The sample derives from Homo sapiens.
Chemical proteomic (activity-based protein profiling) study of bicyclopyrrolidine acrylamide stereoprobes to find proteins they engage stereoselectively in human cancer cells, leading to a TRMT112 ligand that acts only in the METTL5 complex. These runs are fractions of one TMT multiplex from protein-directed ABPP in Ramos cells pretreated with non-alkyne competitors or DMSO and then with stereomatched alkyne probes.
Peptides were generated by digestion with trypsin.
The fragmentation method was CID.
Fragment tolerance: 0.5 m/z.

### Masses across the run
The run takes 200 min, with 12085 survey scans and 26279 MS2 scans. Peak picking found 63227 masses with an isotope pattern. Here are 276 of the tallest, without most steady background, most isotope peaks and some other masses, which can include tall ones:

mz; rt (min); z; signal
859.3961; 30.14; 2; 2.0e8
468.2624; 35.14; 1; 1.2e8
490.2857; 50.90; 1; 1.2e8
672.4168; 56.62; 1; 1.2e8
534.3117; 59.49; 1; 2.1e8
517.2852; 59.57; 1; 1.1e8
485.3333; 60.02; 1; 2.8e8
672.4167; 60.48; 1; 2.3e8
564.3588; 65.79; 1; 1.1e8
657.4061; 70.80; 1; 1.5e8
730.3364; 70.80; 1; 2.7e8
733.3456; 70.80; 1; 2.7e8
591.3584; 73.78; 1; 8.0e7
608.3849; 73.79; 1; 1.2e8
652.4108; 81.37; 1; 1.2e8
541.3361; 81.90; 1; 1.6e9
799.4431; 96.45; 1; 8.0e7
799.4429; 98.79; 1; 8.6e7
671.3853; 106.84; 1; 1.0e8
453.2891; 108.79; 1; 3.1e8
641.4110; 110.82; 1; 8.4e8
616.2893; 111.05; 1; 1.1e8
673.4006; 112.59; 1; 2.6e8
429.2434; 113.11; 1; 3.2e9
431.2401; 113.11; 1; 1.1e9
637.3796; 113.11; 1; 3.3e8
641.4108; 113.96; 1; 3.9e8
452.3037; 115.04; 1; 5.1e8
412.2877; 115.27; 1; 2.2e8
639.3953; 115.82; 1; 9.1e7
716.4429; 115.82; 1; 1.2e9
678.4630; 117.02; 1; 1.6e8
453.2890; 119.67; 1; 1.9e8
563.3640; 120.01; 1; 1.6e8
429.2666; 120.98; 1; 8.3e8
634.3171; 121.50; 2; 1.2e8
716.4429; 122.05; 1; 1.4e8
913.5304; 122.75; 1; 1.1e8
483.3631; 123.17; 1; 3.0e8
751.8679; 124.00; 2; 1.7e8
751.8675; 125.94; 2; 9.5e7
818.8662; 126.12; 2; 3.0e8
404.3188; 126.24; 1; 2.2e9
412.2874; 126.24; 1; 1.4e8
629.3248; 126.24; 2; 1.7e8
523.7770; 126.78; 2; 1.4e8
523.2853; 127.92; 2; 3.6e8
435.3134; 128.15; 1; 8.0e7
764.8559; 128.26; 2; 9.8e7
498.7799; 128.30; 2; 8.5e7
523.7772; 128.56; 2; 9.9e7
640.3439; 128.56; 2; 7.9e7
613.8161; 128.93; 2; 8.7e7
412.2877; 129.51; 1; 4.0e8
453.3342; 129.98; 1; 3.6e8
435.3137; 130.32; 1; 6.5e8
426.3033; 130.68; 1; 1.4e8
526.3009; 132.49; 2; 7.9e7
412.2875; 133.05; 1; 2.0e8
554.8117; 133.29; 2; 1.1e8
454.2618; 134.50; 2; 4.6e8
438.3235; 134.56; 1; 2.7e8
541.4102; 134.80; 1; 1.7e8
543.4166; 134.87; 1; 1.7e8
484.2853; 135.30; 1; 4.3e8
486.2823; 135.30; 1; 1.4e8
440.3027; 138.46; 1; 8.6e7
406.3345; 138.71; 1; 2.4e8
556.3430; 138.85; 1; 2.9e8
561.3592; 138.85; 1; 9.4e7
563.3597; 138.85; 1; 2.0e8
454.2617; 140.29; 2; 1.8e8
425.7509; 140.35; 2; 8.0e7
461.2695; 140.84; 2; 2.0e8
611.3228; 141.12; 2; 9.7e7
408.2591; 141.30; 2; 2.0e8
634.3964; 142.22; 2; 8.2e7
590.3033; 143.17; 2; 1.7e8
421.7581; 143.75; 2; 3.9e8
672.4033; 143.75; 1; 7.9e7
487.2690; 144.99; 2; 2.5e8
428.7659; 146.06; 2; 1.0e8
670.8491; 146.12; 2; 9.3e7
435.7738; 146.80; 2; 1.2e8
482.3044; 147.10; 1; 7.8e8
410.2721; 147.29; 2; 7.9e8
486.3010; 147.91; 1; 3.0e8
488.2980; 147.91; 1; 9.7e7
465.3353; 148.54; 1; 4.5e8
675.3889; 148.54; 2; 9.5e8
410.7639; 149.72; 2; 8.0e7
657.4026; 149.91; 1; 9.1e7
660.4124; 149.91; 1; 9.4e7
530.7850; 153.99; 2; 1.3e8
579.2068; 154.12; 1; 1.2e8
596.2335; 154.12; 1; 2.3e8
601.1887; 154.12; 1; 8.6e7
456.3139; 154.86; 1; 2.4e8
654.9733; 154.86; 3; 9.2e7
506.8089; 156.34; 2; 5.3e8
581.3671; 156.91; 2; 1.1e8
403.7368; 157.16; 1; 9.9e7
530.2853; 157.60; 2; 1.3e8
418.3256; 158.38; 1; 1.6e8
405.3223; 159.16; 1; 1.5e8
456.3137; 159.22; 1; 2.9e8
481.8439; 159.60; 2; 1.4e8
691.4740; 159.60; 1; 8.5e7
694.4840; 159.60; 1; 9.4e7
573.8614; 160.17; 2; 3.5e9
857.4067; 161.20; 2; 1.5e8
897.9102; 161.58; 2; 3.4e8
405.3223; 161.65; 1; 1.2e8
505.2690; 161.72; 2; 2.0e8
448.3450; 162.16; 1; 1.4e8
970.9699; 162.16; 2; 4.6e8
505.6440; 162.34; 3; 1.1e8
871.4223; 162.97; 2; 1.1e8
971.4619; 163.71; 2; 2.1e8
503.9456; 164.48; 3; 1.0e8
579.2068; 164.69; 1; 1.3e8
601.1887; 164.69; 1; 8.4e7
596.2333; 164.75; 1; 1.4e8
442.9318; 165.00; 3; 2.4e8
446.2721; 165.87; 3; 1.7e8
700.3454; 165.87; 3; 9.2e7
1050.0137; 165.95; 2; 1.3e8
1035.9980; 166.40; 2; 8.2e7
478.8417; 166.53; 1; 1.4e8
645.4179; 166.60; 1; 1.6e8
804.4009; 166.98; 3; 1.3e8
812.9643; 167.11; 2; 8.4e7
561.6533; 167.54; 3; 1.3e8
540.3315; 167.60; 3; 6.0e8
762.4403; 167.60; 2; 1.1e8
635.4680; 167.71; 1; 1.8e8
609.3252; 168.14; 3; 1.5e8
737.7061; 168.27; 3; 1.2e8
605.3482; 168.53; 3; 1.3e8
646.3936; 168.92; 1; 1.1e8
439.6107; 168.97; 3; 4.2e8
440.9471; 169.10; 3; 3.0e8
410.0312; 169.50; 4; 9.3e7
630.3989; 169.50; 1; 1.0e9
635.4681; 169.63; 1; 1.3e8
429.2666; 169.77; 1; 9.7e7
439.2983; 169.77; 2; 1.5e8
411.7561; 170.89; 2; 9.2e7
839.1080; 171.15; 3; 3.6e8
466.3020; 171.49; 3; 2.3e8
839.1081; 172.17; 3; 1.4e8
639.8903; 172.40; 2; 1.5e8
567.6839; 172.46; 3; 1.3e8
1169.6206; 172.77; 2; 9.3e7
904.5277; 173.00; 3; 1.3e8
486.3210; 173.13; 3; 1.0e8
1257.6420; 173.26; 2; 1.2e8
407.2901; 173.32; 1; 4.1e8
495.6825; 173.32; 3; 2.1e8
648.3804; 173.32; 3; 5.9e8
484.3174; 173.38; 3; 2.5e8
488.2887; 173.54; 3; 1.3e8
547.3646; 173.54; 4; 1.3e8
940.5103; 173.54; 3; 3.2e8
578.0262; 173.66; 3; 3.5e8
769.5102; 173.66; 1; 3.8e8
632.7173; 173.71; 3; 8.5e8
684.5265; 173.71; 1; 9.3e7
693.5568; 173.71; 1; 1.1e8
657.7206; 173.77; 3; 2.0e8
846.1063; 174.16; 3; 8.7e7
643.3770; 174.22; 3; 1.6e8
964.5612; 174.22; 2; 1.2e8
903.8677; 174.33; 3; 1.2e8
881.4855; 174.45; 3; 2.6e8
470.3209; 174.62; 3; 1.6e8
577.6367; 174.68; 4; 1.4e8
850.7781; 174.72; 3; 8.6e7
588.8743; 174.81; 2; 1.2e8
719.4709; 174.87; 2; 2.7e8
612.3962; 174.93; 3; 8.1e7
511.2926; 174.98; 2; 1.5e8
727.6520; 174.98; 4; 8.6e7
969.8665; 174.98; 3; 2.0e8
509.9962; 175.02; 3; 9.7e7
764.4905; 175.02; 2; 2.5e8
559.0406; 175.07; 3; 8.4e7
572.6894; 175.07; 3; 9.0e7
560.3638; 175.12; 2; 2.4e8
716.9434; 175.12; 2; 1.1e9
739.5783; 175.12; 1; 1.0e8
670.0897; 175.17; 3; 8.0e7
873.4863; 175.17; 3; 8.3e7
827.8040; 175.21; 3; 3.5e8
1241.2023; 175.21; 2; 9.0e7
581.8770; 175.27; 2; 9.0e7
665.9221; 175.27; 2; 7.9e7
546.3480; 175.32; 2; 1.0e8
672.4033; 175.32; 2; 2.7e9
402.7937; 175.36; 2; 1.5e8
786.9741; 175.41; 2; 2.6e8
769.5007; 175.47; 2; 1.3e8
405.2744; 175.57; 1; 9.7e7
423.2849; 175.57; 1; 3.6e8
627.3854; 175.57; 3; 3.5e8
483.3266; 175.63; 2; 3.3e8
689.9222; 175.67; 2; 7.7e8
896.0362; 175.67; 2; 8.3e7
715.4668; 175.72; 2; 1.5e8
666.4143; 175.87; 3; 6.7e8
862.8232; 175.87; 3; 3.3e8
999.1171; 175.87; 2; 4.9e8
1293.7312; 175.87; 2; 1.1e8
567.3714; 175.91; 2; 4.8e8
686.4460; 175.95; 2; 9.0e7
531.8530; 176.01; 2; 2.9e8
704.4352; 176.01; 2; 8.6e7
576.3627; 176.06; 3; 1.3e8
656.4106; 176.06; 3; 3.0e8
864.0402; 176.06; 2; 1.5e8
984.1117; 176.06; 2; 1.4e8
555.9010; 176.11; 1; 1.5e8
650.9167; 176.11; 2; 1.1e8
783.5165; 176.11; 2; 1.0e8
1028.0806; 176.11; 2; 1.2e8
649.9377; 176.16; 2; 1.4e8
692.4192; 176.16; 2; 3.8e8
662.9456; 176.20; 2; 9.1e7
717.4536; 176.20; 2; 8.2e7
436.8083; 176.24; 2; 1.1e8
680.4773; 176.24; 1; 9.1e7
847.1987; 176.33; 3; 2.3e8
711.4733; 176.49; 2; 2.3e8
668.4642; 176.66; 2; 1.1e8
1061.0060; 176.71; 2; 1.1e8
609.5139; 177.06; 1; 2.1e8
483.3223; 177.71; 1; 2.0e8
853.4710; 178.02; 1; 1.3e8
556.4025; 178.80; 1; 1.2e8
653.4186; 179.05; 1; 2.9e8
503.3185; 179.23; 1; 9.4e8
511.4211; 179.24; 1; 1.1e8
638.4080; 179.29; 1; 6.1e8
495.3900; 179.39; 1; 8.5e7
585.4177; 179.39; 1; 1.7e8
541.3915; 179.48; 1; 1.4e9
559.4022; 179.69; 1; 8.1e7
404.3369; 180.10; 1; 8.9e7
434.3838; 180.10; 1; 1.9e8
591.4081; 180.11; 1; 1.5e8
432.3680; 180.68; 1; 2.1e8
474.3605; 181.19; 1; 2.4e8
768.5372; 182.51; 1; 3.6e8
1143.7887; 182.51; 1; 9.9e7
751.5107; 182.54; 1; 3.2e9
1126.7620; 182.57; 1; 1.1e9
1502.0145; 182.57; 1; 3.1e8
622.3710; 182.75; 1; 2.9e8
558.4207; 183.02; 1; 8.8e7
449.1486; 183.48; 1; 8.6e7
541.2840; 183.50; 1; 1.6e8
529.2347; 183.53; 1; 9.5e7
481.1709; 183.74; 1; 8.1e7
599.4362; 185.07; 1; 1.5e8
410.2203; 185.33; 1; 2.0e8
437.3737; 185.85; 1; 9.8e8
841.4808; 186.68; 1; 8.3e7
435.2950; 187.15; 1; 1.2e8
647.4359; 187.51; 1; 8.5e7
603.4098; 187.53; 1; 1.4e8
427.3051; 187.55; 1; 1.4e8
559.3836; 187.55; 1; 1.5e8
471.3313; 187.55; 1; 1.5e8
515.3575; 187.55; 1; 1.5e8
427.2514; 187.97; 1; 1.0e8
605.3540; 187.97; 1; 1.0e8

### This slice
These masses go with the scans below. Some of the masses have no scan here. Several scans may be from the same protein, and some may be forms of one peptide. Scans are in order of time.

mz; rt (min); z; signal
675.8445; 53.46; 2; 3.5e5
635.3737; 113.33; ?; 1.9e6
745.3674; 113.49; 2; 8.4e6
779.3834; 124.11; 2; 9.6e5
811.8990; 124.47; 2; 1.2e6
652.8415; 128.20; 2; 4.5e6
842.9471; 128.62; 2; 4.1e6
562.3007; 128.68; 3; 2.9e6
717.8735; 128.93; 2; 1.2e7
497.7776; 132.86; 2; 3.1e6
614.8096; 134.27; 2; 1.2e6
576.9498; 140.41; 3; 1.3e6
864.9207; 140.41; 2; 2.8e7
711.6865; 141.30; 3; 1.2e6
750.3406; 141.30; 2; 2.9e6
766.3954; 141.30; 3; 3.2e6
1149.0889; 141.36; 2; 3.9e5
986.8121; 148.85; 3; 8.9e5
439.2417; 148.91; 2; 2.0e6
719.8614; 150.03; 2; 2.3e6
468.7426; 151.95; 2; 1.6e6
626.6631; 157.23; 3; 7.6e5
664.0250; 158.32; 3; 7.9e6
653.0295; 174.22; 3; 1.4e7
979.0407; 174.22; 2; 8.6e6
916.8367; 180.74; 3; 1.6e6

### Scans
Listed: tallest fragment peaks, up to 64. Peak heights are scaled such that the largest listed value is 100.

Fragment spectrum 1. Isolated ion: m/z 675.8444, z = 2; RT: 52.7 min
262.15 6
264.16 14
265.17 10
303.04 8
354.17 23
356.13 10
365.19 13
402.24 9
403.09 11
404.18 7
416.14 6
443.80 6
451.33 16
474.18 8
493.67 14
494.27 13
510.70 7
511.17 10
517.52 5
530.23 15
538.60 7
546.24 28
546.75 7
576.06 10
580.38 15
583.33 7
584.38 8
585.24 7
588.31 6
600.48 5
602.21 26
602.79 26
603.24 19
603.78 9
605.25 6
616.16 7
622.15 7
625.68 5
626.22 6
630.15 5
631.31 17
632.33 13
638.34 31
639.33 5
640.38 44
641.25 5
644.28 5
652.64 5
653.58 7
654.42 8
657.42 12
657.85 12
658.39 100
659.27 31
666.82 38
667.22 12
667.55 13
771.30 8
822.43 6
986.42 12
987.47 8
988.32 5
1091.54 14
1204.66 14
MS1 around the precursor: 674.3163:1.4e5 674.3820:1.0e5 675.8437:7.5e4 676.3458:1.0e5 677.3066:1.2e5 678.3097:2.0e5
Suggested sequence: no reliable match

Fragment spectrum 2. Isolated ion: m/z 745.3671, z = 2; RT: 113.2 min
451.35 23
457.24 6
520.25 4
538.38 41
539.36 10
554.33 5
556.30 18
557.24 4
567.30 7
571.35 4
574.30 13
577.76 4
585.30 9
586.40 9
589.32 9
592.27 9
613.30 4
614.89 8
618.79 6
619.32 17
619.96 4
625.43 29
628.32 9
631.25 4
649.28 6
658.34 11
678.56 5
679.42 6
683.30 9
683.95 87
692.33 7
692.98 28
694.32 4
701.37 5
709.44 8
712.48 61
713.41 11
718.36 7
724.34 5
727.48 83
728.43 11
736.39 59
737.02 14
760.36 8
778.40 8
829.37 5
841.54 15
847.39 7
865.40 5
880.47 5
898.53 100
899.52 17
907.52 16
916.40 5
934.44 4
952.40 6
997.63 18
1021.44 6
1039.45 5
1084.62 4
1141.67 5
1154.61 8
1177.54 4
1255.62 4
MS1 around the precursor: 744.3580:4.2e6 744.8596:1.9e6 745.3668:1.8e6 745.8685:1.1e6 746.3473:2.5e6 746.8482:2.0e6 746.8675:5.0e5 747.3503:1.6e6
Suggested sequence: SSSSGSVGESSSK[TMTpro] (high)
Source protein: Keratin, type I cytoskeletal 10 (KRT10, P13645) (or a close relative), a common contaminant
Annotated peaks: y1 (451.35), y2 (538.38), y3 (625.43), y4 (712.48), y5 (841.54), y6 (898.53), y7 (997.63), y8 (1084.62), y9 (1141.67), y9^2 (571.35), y10^2 (614.89), y11^2 (658.34), b7 (592.27), b8 (649.28), b9 (778.40), b10 (865.40), b11 (952.40), b12 (1039.45), y6-18 (880.47), y12-18^2 (692.98), b7-18 (574.30), b8-18 (631.25), b9-18 (760.36), b10-18 (847.39), b11-18 (934.44), b12-18 (1021.44), precursor-18^2 (736.39), y2+i (539.36), y4+i (713.41), y6+i (899.52)

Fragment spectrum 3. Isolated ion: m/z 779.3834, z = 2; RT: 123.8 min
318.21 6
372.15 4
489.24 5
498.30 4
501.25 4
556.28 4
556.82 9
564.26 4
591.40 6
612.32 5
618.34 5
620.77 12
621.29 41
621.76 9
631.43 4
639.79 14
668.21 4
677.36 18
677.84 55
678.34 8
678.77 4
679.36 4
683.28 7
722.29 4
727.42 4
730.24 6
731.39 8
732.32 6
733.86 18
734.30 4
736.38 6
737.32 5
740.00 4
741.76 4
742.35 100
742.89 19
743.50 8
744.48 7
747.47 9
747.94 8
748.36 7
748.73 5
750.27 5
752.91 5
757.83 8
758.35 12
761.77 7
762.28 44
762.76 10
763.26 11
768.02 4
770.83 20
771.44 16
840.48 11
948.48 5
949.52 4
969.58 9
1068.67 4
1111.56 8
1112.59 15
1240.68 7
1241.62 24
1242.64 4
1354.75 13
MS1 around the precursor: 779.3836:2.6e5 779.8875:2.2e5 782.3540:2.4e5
Suggested sequence: [TMTpro]-ALEESNYELEG (fairly high)
Source protein: Keratin, type I cytoskeletal 10 (KRT10, P13645) (or a close relative), a common contaminant
Annotated peaks: y3 (318.21), b2 (489.24), b3 (618.34), b4 (747.47), b6 (948.48), b7 (1111.56), b8 (1240.68), b6+i (949.52)

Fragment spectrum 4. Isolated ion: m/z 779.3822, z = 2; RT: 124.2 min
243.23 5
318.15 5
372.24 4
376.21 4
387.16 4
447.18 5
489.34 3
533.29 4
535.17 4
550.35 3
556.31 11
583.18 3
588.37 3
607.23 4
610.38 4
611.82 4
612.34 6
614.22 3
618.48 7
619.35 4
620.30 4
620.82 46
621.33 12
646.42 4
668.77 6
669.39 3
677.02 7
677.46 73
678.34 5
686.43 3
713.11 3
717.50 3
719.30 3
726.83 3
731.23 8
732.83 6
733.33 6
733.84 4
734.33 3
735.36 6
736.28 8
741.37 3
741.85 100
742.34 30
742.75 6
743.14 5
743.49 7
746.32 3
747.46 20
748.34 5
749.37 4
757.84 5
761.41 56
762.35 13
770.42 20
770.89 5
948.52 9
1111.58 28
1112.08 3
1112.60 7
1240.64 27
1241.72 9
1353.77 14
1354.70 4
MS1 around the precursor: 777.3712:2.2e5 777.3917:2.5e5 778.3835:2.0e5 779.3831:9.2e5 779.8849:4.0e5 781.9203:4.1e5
The same precursor as scan 3 and at about the same time. Shared peaks include that scan's b2, b3, b4, b6, b7, b8 and y3.
Suggested sequence: [TMTpro]-ALEESNYELEG (high)
Source protein: Keratin, type I cytoskeletal 10 (KRT10, P13645) (or a close relative), a common contaminant
Annotated peaks: y3 (318.15), y4 (447.18), y5 (610.38), b1 (376.21), b2 (489.34), b3 (618.48), b4 (747.46), b6 (948.52), b7 (1111.58), b8 (1240.64), b9 (1353.77), precursor-18^2 (770.42), b4+i (748.34), b8+i (1241.72), b9+i (1354.70)

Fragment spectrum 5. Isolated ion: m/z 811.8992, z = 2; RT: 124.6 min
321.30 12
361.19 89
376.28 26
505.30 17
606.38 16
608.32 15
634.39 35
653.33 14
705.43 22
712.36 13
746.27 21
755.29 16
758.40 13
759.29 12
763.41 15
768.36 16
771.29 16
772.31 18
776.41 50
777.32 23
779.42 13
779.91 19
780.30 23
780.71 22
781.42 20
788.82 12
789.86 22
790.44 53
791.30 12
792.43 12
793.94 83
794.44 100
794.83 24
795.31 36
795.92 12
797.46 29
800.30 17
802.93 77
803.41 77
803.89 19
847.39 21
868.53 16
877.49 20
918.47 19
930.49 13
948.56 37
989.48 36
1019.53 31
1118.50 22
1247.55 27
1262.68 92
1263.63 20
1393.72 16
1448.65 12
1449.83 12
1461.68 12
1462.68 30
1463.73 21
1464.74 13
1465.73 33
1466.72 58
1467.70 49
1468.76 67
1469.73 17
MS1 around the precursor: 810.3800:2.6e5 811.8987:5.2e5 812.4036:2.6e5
Suggested sequence: [TMTpro]-AEEAATAAGADGER (high)
Source protein: Dystrophia myotonica WD repeat-containing protein (DMWD, Q09019)
Annotated peaks: y3 (361.19), y8 (746.27), y9 (847.39), y10 (918.47), y11 (989.48), y12 (1118.50), y13 (1247.55), b1 (376.28), b2 (505.30), b3 (634.39), b4 (705.43), b5 (776.41), b6 (877.49), b7 (948.56), b8 (1019.53), b11 (1262.68), b13 (1448.65), b5-18 (758.40), b7-18 (930.49), a3 (606.38), precursor-18^2 (802.93), b5+i (777.32), b11+i (1263.63), b13+i (1449.83)

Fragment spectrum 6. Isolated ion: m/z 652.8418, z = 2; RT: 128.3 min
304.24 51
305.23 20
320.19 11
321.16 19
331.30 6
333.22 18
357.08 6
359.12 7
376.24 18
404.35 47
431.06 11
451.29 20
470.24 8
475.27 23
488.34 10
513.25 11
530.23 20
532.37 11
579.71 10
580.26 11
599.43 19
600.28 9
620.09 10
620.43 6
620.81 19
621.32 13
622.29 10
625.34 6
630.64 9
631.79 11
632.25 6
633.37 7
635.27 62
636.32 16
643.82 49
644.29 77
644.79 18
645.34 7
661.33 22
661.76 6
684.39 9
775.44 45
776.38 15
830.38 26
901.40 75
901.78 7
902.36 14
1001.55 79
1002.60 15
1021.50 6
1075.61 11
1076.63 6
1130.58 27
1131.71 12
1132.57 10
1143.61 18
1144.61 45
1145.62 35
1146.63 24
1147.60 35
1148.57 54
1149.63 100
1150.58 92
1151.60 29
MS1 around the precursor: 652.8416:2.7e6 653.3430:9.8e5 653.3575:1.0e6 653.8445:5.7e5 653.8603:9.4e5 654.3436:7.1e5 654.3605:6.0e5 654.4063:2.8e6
Suggested sequence: [TMTpro]-VAGENPEER (high)
Source protein: NBAS subunit of NRZ tethering complex (NBAS, A2RRP1)
Annotated peaks: y2 (304.24), y4 (530.23), y5 (644.29), y7 (830.38), y8 (901.40), y8^2 (451.29), b1 (404.35), b2 (475.27), b3 (532.37), b4 (661.33), b5 (775.44), b7 (1001.55), b8 (1130.58), y4-17 (513.25), a1 (376.24), a4 (633.37), precursor-18^2 (643.82), b5+i (776.38), b7+i (1002.60), b8+i (1131.71)

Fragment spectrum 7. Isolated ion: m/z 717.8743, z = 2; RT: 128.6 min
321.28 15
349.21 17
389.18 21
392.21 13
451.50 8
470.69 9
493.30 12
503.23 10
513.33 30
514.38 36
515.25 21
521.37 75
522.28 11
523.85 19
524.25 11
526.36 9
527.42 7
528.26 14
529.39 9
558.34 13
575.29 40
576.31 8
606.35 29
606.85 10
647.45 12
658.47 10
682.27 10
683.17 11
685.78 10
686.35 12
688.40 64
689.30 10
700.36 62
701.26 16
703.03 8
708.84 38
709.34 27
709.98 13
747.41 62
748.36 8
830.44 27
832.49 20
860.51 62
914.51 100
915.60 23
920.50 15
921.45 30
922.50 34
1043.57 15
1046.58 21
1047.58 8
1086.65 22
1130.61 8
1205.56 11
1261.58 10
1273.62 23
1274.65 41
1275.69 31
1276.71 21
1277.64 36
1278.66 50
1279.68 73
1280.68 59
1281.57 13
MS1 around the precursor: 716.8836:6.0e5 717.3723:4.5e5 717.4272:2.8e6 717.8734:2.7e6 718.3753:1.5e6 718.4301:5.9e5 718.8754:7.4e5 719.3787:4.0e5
Suggested sequence: [TMTpro]-SEPEIPESSR (high)
Source protein: Tastin (TROAP, Q12815)
Annotated peaks: y3 (349.21), y5 (575.29), y6 (688.40), y8 (914.51), y9 (1043.57), b1 (392.21), b2 (521.37), b4 (747.41), b5 (860.51), b7 (1086.65), y5-17 (558.34), b2-18 (503.23), a2 (493.30), a5 (832.49), precursor-18^2 (708.84), b2+i (522.28), y5+i (576.31), y6+i (689.30), b4+i (748.36), y8+i (915.60)

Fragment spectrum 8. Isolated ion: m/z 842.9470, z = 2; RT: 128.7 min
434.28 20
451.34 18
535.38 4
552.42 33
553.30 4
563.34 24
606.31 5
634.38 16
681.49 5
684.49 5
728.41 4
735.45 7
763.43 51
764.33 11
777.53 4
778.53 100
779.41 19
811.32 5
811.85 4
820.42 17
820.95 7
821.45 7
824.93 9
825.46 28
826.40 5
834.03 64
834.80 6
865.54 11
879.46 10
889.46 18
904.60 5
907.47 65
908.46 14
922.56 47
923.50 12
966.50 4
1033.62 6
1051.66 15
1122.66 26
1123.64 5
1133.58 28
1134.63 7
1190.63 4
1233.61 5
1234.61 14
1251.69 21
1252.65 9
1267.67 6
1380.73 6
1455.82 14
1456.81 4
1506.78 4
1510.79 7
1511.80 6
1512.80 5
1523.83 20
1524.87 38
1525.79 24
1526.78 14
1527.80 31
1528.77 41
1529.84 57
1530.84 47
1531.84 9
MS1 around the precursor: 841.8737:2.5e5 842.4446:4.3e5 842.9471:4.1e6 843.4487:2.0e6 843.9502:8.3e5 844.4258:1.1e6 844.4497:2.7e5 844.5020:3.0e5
Suggested sequence: [TMTpro]-EEAEGSPETK[TMTpro] (high)
Source protein: Rho GTPase-activating protein 30 (ARHGAP30, Q7Z6I6)
Annotated peaks: y1 (451.34), y2 (552.42), y3 (681.49), y4 (778.53), y5 (865.54), y6 (922.56), y7 (1051.66), y8 (1122.66), y9 (1251.69), b1 (434.28), b2 (563.34), b3 (634.38), b4 (763.43), b5 (820.42), b6 (907.47), b8 (1133.58), b9 (1234.61), y6-18 (904.60), y7-18 (1033.62), y9-18 (1233.61), b6-18 (889.46), a3 (606.31), a4 (735.45), a6 (879.46), precursor-18^2 (834.03), y2+i (553.30), b4+i (764.33), y4+i (779.41), b6+i (908.46), y6+i (923.50), y8+i (1123.64), b8+i (1134.63), y9+i (1252.65)

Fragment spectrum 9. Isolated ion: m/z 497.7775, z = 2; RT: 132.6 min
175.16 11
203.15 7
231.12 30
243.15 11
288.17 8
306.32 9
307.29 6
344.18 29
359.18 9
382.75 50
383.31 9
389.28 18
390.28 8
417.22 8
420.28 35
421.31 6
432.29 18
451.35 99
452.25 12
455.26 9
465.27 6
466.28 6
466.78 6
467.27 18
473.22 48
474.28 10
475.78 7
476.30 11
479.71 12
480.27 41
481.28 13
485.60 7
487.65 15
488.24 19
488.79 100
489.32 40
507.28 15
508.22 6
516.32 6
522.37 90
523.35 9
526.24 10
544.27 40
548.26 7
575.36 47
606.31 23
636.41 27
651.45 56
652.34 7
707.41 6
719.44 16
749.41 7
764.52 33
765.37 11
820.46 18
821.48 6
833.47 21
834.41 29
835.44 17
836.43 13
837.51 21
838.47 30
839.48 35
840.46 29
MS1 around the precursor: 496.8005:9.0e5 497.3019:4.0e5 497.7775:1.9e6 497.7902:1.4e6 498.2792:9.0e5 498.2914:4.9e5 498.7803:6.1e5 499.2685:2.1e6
Suggested sequence: TEGAQGK[TMTpro] (fairly high)
Source protein: Ribosome-binding protein 1 (RRBP1, Q9P2E9)
Annotated peaks: y1 (451.35), y3 (636.41), y4 (707.41), y5 (764.52), y5^2 (382.75), b2 (231.12), b3 (288.17), b4 (359.18), b6 (544.27), b6-18 (526.24), a2 (203.15), a6 (516.32), precursor-18^2 (488.79), y1+i (452.25), y5+i (765.37)

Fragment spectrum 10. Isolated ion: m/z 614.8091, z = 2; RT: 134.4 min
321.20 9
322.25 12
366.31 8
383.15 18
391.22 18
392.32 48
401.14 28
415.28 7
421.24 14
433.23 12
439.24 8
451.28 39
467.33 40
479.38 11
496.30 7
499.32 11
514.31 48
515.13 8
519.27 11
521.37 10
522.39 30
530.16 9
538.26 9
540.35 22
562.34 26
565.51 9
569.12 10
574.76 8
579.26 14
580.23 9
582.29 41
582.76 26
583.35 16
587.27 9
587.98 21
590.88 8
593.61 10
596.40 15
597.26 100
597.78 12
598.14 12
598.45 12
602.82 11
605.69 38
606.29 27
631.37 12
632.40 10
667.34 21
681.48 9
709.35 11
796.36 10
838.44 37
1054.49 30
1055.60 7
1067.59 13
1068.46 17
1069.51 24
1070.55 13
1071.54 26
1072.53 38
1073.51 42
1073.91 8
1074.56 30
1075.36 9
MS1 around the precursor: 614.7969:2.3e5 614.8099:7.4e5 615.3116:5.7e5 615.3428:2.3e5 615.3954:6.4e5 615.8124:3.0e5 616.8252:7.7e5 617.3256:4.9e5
Suggested sequence: [TMTpro]-QEFESER (fairly high)
Source protein: Rho GTPase-activating protein 30 (ARHGAP30, Q7Z6I6)
Annotated peaks: y3 (391.22), y5 (667.34), y6 (796.36), b1 (433.23), b2 (562.34), b3 (709.35), b4 (838.44), b6 (1054.49), a3 (681.48), precursor-18^2 (605.69), b6+i (1055.60)

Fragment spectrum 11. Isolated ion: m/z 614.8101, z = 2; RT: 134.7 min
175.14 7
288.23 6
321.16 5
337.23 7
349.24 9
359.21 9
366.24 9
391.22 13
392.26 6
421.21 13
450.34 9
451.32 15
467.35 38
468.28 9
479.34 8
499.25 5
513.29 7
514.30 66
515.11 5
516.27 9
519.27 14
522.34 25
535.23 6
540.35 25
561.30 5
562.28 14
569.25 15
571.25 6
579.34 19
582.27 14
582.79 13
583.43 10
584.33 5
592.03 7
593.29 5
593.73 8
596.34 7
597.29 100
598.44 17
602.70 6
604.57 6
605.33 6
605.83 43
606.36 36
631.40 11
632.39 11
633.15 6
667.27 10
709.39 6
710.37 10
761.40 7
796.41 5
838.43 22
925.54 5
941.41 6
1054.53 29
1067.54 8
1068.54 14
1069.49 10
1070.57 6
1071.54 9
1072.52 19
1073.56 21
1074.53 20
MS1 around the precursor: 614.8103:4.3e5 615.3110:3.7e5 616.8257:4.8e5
Same precursor as scan 10 and at about the same time. Shared peaks include that scan's b2, b3, b4, b6, y3, y5 and y6.
Suggested sequence: [TMTpro]-QEFESER (high)
Source protein: Rho GTPase-activating protein 30 (ARHGAP30, Q7Z6I6)
Annotated peaks: y1 (175.14), y3 (391.22), y5 (667.27), y6 (796.41), b2 (562.28), b3 (709.39), b4 (838.43), b5 (925.54), b6 (1054.53), precursor-18^2 (605.83)

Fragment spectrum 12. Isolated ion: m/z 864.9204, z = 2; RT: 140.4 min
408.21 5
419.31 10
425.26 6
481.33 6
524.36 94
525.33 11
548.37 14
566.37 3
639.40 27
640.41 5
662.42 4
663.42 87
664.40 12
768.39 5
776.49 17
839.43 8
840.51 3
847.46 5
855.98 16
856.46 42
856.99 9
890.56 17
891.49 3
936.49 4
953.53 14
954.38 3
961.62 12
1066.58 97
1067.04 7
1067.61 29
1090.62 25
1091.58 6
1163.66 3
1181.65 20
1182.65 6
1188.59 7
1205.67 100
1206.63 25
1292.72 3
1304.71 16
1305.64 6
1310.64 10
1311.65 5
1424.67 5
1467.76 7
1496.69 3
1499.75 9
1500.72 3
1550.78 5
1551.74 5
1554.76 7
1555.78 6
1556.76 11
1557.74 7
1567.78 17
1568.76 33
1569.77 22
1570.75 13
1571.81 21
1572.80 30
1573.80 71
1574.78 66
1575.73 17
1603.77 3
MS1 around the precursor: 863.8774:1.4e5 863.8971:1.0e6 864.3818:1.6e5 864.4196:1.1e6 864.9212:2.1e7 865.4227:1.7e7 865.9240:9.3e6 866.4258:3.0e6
Suggested sequence: [TMTpro]-NEDLNAEDVYSR (high)
Source protein: Lanosterol 14-alpha demethylase (CYP51A1, Q16850)
Annotated peaks: y3 (425.26), y4 (524.36), y5 (639.40), y6 (768.39), y7 (839.43), y8 (953.53), y9 (1066.58), y10 (1181.65), y11 (1310.64), b1 (419.31), b2 (548.37), b3 (663.42), b4 (776.49), b5 (890.56), b6 (961.62), b7 (1090.62), b8 (1205.67), b9 (1304.71), b10 (1467.76), b11 (1554.76), y3-17 (408.21), y8-17 (936.49), y10-18 (1163.66), y11-18 (1292.72), b8-17 (1188.59), precursor-18^2 (855.98), y4+i (525.33), y5+i (640.41), b3+i (664.40), y7+i (840.51), b5+i (891.49), y8+i (954.38), b7+i (1091.58), y10+i (1182.65), b8+i (1206.63), b9+i (1305.64), y11+i (1311.65), b11+i (1555.78)

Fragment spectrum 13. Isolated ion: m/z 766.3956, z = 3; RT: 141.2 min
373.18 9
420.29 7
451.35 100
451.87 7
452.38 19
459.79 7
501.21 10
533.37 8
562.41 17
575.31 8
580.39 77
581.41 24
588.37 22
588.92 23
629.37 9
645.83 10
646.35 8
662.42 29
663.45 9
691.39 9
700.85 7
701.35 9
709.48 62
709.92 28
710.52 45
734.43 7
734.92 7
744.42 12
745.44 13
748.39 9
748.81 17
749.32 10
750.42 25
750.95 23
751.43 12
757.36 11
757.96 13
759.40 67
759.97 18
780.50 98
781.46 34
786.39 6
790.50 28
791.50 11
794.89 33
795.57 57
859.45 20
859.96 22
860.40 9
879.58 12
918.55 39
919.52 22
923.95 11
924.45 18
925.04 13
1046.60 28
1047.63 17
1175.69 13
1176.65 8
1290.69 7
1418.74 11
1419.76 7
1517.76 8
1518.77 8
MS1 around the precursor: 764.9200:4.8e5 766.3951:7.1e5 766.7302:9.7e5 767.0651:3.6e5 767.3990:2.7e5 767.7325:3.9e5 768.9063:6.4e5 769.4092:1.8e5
Suggested sequence: [TMTpro]-DLEQGAQEDQVAEEK[TMTpro] (high)
Source protein: Rho GTPase-activating protein 30 (ARHGAP30, Q7Z6I6)
Annotated peaks: y1 (451.35), y2 (580.39), y3 (709.48), y4 (780.50), y5 (879.58), b1 (420.29), b2 (533.37), b3 (662.42), b4 (790.50), b6 (918.55), b6^2 (459.79), b7 (1046.60), b8 (1175.69), b8^2 (588.37), b9 (1290.69), b9^2 (645.83), b10 (1418.74), b10^2 (709.92), b11 (1517.76), b11^2 (759.40), b12^2 (794.89), b13^2 (859.45), b14^2 (923.95), y3-18 (691.39), y11-18^2 (745.44), b10-18^2 (700.85), b11-18^2 (750.42), y2+i (581.41), b3+i (663.45), y4+i (781.46), b4+i (791.50), b6+i (919.52), b7+i (1047.63), b8+i (1176.65), b10+i (1419.76), b11+i (1518.77)

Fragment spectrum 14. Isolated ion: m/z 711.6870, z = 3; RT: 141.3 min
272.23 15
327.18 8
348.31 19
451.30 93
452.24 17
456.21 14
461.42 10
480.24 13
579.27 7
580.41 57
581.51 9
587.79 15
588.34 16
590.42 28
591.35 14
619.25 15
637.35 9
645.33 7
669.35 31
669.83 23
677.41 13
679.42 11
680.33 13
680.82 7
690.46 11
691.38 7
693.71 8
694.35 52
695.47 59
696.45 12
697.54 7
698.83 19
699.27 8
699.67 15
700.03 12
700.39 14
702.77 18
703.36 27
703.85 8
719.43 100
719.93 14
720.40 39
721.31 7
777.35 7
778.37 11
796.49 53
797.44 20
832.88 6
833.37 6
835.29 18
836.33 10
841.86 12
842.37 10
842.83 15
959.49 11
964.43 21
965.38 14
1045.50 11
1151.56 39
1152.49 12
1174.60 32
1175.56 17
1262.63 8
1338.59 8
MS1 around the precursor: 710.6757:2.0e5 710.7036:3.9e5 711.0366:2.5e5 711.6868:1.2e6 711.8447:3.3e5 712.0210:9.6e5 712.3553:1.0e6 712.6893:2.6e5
Suggested sequence: [TMTpro]-GVEEPGGDEYTDEK[TMTpro] (high)
Source protein: Rho GTPase-activating protein 30 (ARHGAP30, Q7Z6I6)
Annotated peaks: y1 (451.30), y2 (580.41), y3 (695.47), y3^2 (348.31), y4 (796.49), y5 (959.49), b2 (461.42), b3 (590.42), b4 (719.43), b8 (1045.50), b9 (1174.60), b9^2 (587.79), b10^2 (669.35), b11^2 (719.93), b12^2 (777.35), b13^2 (841.86), y3-18 (677.41), y10-18^2 (698.83), b13-18^2 (832.88), y1+i (452.24), y2+i (581.51), b3+i (591.35), y3+i (696.45), y4+i (797.44), b9+i (1175.56)

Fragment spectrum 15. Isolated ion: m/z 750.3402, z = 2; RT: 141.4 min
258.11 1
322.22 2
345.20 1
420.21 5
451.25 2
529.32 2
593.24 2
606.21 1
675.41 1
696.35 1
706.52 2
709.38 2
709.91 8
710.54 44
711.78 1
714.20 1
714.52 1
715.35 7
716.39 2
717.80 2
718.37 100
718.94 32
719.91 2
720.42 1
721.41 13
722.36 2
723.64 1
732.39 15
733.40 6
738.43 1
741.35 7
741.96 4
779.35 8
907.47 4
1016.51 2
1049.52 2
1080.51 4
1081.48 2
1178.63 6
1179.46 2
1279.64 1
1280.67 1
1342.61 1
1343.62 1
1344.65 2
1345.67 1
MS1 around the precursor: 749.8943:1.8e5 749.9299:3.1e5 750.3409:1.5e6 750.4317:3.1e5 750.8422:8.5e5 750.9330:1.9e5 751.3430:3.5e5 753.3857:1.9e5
Suggested sequence: [TMTpro]-DWDGEAAEM[Oxidation]R (fairly high)
Source protein: Nuclear GTPase SLIP-GC (NUGGC, Q68CJ6)
Annotated peaks: y2 (322.22), y3 (451.25), y7 (779.35), y9 (1080.51), b1 (420.21), b3 (721.41), b5 (907.47), b7 (1049.52), b8 (1178.63), precursor-18^2 (741.35), y9+i (1081.48), b8+i (1179.46)

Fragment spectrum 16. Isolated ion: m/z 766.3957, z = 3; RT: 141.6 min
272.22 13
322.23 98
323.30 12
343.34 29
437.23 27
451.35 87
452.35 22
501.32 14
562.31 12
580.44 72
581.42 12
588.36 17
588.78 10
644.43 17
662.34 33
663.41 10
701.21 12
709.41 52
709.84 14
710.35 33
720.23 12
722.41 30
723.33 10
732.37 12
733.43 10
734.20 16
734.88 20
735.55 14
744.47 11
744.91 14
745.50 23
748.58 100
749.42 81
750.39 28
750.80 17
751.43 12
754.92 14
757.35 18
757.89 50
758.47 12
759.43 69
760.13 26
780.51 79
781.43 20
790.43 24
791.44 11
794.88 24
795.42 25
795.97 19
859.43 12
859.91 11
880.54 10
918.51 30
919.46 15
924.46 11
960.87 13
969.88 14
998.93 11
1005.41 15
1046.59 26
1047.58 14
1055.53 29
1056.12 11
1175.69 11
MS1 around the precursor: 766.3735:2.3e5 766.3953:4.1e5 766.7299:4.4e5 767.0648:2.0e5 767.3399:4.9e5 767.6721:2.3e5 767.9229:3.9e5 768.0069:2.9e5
Same precursor as scan 13 and at about the same time. Recurring here: that scan's b10^2, b11^2, b12^2, b13^2, y1, y2, y3 and y4.
Suggested sequence: [TMTpro]-DLEQGAQEDQVAEEK[TMTpro] (high)
Source protein: Rho GTPase-activating protein 30 (ARHGAP30, Q7Z6I6)
Annotated peaks: y1 (451.35), y2 (580.44), y3 (709.41), y4 (780.51), b3 (662.34), b4 (790.43), b6 (918.51), b7 (1046.59), b8 (1175.69), b8^2 (588.36), b10^2 (709.84), b11^2 (759.43), b12^2 (794.88), b13^2 (859.43), b3-18 (644.43), y1+i (452.35), y2+i (581.42), b3+i (663.41), y4+i (781.43), b4+i (791.44), b6+i (919.46), b7+i (1047.58)

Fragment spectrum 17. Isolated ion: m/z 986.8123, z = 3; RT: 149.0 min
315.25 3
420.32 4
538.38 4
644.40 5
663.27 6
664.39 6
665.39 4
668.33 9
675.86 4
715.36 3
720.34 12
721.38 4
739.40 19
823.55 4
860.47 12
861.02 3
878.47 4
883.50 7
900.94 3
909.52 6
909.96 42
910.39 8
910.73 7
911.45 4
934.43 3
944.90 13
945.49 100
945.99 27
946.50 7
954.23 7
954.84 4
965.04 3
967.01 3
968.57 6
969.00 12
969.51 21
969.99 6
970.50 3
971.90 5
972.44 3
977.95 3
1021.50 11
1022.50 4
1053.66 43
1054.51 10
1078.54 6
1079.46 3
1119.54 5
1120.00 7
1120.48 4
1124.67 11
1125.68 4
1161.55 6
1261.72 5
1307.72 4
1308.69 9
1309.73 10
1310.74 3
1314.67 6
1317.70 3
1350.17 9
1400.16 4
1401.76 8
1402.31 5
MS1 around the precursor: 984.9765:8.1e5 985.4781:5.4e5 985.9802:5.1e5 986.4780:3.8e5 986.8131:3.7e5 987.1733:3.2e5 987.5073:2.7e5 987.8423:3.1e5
Suggested sequence: [TMTpro]-DQGDGEDSRSPEAATEGGAGEVSK[TMTpro] isolated at M+1 (fairly high)
Source protein: Rho GTPase-activating protein 30 (ARHGAP30, Q7Z6I6)
Annotated peaks: y2 (538.38), y5 (823.55), y11 (1309.73), y17^2 (969.00), b1 (420.32), b4 (720.34), b7 (1021.50), b14^2 (860.47), b4+i (721.38), b7+i (1022.50), y11+i (1310.74)

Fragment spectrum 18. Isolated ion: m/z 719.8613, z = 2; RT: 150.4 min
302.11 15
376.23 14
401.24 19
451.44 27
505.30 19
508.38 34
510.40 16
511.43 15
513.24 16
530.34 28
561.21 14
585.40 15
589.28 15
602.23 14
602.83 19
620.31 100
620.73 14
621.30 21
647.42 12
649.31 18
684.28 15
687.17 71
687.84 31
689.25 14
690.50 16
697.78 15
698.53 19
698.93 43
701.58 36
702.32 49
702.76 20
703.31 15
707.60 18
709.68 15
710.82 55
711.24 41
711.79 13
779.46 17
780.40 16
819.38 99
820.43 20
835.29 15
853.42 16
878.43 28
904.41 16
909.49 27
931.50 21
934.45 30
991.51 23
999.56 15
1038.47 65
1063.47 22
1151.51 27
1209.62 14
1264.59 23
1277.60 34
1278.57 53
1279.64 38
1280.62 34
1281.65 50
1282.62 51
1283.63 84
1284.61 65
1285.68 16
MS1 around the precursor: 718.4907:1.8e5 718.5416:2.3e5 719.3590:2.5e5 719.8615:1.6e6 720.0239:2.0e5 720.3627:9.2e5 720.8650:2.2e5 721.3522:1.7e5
Suggested sequence: [TMTpro]-AEDC[Carbamidomethyl]EELLR (high)
Source protein: Leucine-rich repeat and calponin homology domain-containing protein 1 (LRCH1, Q9Y2L9)
Annotated peaks: y3 (401.24), y4 (530.34), y6 (819.38), y7 (934.45), y8 (1063.47), b1 (376.23), b2 (505.30), b3 (620.31), b5 (909.49), b6 (1038.47), b7 (1151.51), b8 (1264.59), b3-18 (602.23), precursor-18^2 (710.82), y6+i (820.43)

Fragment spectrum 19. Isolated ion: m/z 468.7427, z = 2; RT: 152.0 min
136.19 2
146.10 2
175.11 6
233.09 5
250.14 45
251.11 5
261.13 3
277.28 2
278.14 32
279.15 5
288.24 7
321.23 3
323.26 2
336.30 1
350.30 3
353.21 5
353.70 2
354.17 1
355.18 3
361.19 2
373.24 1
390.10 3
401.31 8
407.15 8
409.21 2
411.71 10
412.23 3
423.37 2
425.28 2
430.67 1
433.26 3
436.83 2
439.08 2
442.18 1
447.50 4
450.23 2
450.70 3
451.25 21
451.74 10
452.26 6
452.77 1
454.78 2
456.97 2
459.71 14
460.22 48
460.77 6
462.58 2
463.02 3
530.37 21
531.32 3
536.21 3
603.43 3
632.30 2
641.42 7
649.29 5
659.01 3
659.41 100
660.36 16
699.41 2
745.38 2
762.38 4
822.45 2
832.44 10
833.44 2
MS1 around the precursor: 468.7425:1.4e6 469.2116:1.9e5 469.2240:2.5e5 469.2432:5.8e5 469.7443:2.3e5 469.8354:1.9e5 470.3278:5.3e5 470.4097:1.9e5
Suggested sequence: NYEELLR (high)
Source protein: Nuclear GTPase SLIP-GC (NUGGC, Q68CJ6)
Annotated peaks: y1 (175.11), y2 (288.24), y3 (401.31), y4 (530.37), y5 (659.41), y6^2 (411.71), b2 (278.14), b3 (407.15), b4 (536.21), b5 (649.29), b6 (762.38), y5-18 (641.42), b2-17 (261.13), b3-17 (390.10), a2 (250.14), precursor-18^2 (460.22), imm Y (136.19), y4+i (531.32), y5+i (660.36)

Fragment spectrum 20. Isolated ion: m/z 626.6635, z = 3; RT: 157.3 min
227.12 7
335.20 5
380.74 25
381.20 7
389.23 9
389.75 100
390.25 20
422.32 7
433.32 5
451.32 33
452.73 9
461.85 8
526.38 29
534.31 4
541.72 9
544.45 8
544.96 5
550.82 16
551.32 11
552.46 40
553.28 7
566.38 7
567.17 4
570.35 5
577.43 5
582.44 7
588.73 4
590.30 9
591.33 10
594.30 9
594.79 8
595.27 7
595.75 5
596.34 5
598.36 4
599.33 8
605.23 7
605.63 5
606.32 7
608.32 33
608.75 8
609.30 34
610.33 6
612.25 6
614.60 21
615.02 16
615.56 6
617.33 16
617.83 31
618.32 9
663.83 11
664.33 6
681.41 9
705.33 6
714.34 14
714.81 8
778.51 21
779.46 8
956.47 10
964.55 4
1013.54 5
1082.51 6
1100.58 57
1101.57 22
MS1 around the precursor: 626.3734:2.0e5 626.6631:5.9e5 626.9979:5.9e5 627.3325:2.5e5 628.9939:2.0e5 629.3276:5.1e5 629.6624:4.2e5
Relative to scan 8, the neutral mass is about 193.09 Da heavier. Shared peaks include scan 8's y1, y2, y3 and y4. Shifted by that mass: that scan's b4 to 956.47 (b8 here), b5 to 1013.54 (b9 here), b6 to 1100.58 (b10 here).
Suggested sequence: LDIREEAEGSPETK[TMTpro] (high)
Source protein: Rho GTPase-activating protein 30 (ARHGAP30, Q7Z6I6)
Annotated peaks: y1 (451.32), y2 (552.46), y3 (681.41), y4 (778.51), y4^2 (389.75), y6^2 (461.85), y7^2 (526.38), b8 (956.47), b9 (1013.54), b10 (1100.58), b12^2 (663.83), b13^2 (714.34), y2-18 (534.31), y9-18^2 (617.33), b5-18 (609.30), b10-18 (1082.51), b10-18^2 (541.72), b11-18^2 (590.30), b13-18^2 (705.33), b10^2 or y12^3 (550.82), y2+i (553.28), y4+i (779.46), b10+i (1101.57)

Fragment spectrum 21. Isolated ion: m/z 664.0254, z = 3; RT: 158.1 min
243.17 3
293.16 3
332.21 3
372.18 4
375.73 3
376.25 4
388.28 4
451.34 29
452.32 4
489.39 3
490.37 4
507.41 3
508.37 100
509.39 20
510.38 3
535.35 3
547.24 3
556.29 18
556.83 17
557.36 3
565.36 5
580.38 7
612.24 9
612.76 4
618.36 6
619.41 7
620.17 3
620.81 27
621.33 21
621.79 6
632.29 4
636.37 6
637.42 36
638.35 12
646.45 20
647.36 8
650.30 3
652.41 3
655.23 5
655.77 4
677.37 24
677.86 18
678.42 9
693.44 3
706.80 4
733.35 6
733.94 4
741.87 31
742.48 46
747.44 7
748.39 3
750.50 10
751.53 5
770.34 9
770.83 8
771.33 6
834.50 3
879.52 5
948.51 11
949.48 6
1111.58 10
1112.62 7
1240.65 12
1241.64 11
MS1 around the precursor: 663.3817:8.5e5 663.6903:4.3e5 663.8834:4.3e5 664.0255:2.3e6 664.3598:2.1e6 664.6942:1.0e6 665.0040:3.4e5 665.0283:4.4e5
Compared with scan 3, the neutral mass is about 432.30 Da heavier. Shared peaks include scan 3's b2, b3, b4, b6, b7 and b8. Moved by the same mass: that scan's y3 to 750.50 (y4 here).
Suggested sequence: [TMTpro]-ALEESNYELEGK[TMTpro] (high)
Source protein: Keratin, type I cytoskeletal 10 (KRT10, P13645) (or a close relative), a common contaminant
Annotated peaks: y1 (451.34), y2 (508.37), y3 (637.42), y4 (750.50), y4^2 (375.73), y5 (879.52), b1 (376.25), b2 (489.39), b3 (618.36), b4 (747.44), b5 (834.50), b6 (948.51), b7 (1111.58), b7^2 (556.29), b8 (1240.65), b8^2 (620.81), b9^2 (677.37), b10^2 (741.87), b11^2 (770.34), y2-18 (490.37), y3-18 (619.41), y1+i (452.32), y2+i (509.39), y3+i (638.35), b4+i (748.39), b6+i (949.48), b7+i (1112.62), b8+i (1241.64)

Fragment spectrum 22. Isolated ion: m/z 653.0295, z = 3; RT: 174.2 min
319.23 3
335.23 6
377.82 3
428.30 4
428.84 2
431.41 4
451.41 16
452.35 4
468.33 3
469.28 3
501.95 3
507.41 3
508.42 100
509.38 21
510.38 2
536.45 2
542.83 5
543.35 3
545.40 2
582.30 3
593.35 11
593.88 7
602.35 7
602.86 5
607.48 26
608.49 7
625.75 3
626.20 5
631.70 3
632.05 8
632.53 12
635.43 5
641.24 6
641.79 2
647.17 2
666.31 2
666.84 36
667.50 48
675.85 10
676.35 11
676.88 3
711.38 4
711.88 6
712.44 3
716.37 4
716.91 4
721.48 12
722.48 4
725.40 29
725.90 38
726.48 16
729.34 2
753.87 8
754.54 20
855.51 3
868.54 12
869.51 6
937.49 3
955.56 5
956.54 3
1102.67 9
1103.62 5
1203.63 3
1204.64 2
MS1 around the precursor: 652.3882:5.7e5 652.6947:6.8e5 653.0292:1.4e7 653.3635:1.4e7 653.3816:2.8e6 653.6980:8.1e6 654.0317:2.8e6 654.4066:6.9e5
Suggested sequence: [TMTpro]-YGPVFSFTM[Oxidation]VGK[TMTpro] (high)
Source protein: Lanosterol 14-alpha demethylase (CYP51A1, Q16850)
Annotated peaks: y1 (451.41), y2 (508.42), y3 (607.48), y4 (754.54), y4^2 (377.82), y5 (855.51), y5^2 (428.30), y6^2 (501.95), b1 (468.33), b4 (721.48), b5 (868.54), b6 (955.56), b7 (1102.67), b8 (1203.63), b8^2 (602.35), b9^2 (675.85), b10^2 (725.40), b2-18 (507.41), b8-18^2 (593.35), b9-18^2 (666.84), y1+i (452.35), y2+i (509.38), y3+i (608.49), b4+i (722.48), b5+i (869.51), b6+i (956.54), b7+i (1103.62), b8+i (1204.64)

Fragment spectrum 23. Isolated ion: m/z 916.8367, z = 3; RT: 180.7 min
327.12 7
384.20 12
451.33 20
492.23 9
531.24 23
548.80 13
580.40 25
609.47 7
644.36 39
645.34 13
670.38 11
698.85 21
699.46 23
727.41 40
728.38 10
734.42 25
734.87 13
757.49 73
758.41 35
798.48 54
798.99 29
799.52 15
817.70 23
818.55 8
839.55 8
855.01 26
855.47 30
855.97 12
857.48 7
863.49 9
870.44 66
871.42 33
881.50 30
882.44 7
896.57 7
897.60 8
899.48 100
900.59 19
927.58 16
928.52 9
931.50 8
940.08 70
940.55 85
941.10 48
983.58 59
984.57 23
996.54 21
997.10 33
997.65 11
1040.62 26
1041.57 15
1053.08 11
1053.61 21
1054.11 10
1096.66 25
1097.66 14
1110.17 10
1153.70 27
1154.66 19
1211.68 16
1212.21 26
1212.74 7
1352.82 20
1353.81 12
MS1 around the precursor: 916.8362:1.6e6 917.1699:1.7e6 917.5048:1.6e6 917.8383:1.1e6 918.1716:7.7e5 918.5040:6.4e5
Suggested sequence: [Acetyl]-AAAAGM[Oxidation]LLLGLLQAGGSVLGQAM[Oxidation]EK[TMTpro] (high)
Source protein: Lanosterol 14-alpha demethylase (CYP51A1, Q16850)
Annotated peaks: y1 (451.33), y2 (580.40), y3 (727.41), y4 (798.48), y6 (983.58), y7 (1096.66), y7^2 (548.80), y10^2 (670.38), y12^2 (734.87), y14^2 (855.01), y16^2 (940.08), y17^2 (996.54), y18^2 (1053.08), y21^2 (1211.68), b4 (327.12), b5 (384.20), b6 (531.24), b7 (644.36), b8 (757.49), b9 (870.44), b10 (927.58), b11 (1040.62), b12 (1153.70), b14 (1352.82), b7+i (645.34), y3+i (728.38), b8+i (758.41), b9+i (871.42), b10+i (928.52), y6+i (984.57), b11+i (1041.57), y7+i (1097.66), b12+i (1154.66), b14+i (1353.81)

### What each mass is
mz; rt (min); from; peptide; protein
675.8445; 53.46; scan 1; unknown; -
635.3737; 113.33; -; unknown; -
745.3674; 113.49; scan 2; SSSSGSVGESSSK[TMTpro]; KRT10 (or a close relative), a contaminant
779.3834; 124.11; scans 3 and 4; [TMTpro]-ALEESNYELEG; KRT10 (or a close relative), a contaminant
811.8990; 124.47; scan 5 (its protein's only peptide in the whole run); [TMTpro]-AEEAATAAGADGER; DMWD (rests on one peptide)
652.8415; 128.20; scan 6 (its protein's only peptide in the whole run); [TMTpro]-VAGENPEER; NBAS (rests on one peptide)
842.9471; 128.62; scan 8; [TMTpro]-EEAEGSPETK[TMTpro]; ARHGAP30
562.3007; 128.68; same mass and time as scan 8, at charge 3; [TMTpro]-EEAEGSPETK[TMTpro]; ARHGAP30
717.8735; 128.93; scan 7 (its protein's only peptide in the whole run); [TMTpro]-SEPEIPESSR; TROAP (rests on one peptide)
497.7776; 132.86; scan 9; TEGAQGK[TMTpro]; RRBP1
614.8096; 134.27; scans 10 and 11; [TMTpro]-QEFESER; ARHGAP30
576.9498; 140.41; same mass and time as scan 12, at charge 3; [TMTpro]-NEDLNAEDVYSR; CYP51A1
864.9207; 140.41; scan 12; [TMTpro]-NEDLNAEDVYSR; CYP51A1
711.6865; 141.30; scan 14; [TMTpro]-GVEEPGGDEYTDEK[TMTpro]; ARHGAP30
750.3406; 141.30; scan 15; [TMTpro]-DWDGEAAEM[Oxidation]R; NUGGC
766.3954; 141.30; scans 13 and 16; [TMTpro]-DLEQGAQEDQVAEEK[TMTpro]; ARHGAP30
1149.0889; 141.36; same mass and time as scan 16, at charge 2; [TMTpro]-DLEQGAQEDQVAEEK[TMTpro]; ARHGAP30
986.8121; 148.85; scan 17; [TMTpro]-DQGDGEDSRSPEAATEGGAGEVSK[TMTpro] isolated at M+1; ARHGAP30
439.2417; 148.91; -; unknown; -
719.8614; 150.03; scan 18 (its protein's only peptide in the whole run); [TMTpro]-AEDC[Carbamidomethyl]EELLR; LRCH1 (rests on one peptide)
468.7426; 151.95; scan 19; NYEELLR; NUGGC
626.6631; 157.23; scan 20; LDIREEAEGSPETK[TMTpro]; ARHGAP30
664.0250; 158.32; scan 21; [TMTpro]-ALEESNYELEGK[TMTpro]; KRT10 (or a close relative), a contaminant
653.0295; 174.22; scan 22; [TMTpro]-YGPVFSFTM[Oxidation]VGK[TMTpro]; CYP51A1
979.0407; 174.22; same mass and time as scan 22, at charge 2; [TMTpro]-YGPVFSFTM[Oxidation]VGK[TMTpro]; CYP51A1
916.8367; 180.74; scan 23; [Acetyl]-AAAAGM[Oxidation]LLLGLLQAGGSVLGQAM[Oxidation]EK[TMTpro]; CYP51A1

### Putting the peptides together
- Scans 2, 3, 4 and 21: 3 peptides of Keratin, type I cytoskeletal 10 (KRT10, P13645), a common contaminant. These scans cover residues 166-177 and 568-580 of its 584 residues.
- Scans 8, 10, 11, 13, 14, 16, 17 and 20: 6 peptides of Rho GTPase-activating protein 30 (ARHGAP30, Q7Z6I6). These scans cover residues 68-74, 669-682, 733-746, 768-782 and 813-836 of its 1101 residues.
- Scans 12, 22 and 23: 3 peptides of Lanosterol 14-alpha demethylase (CYP51A1, Q16850). These scans cover residues 2-26, 98-109 and 128-139 of its 509 residues.
- Scans 15 and 19: 2 peptides of Nuclear GTPase SLIP-GC (NUGGC, Q68CJ6). These scans cover residues 212-218 and 255-264 of its 796 residues.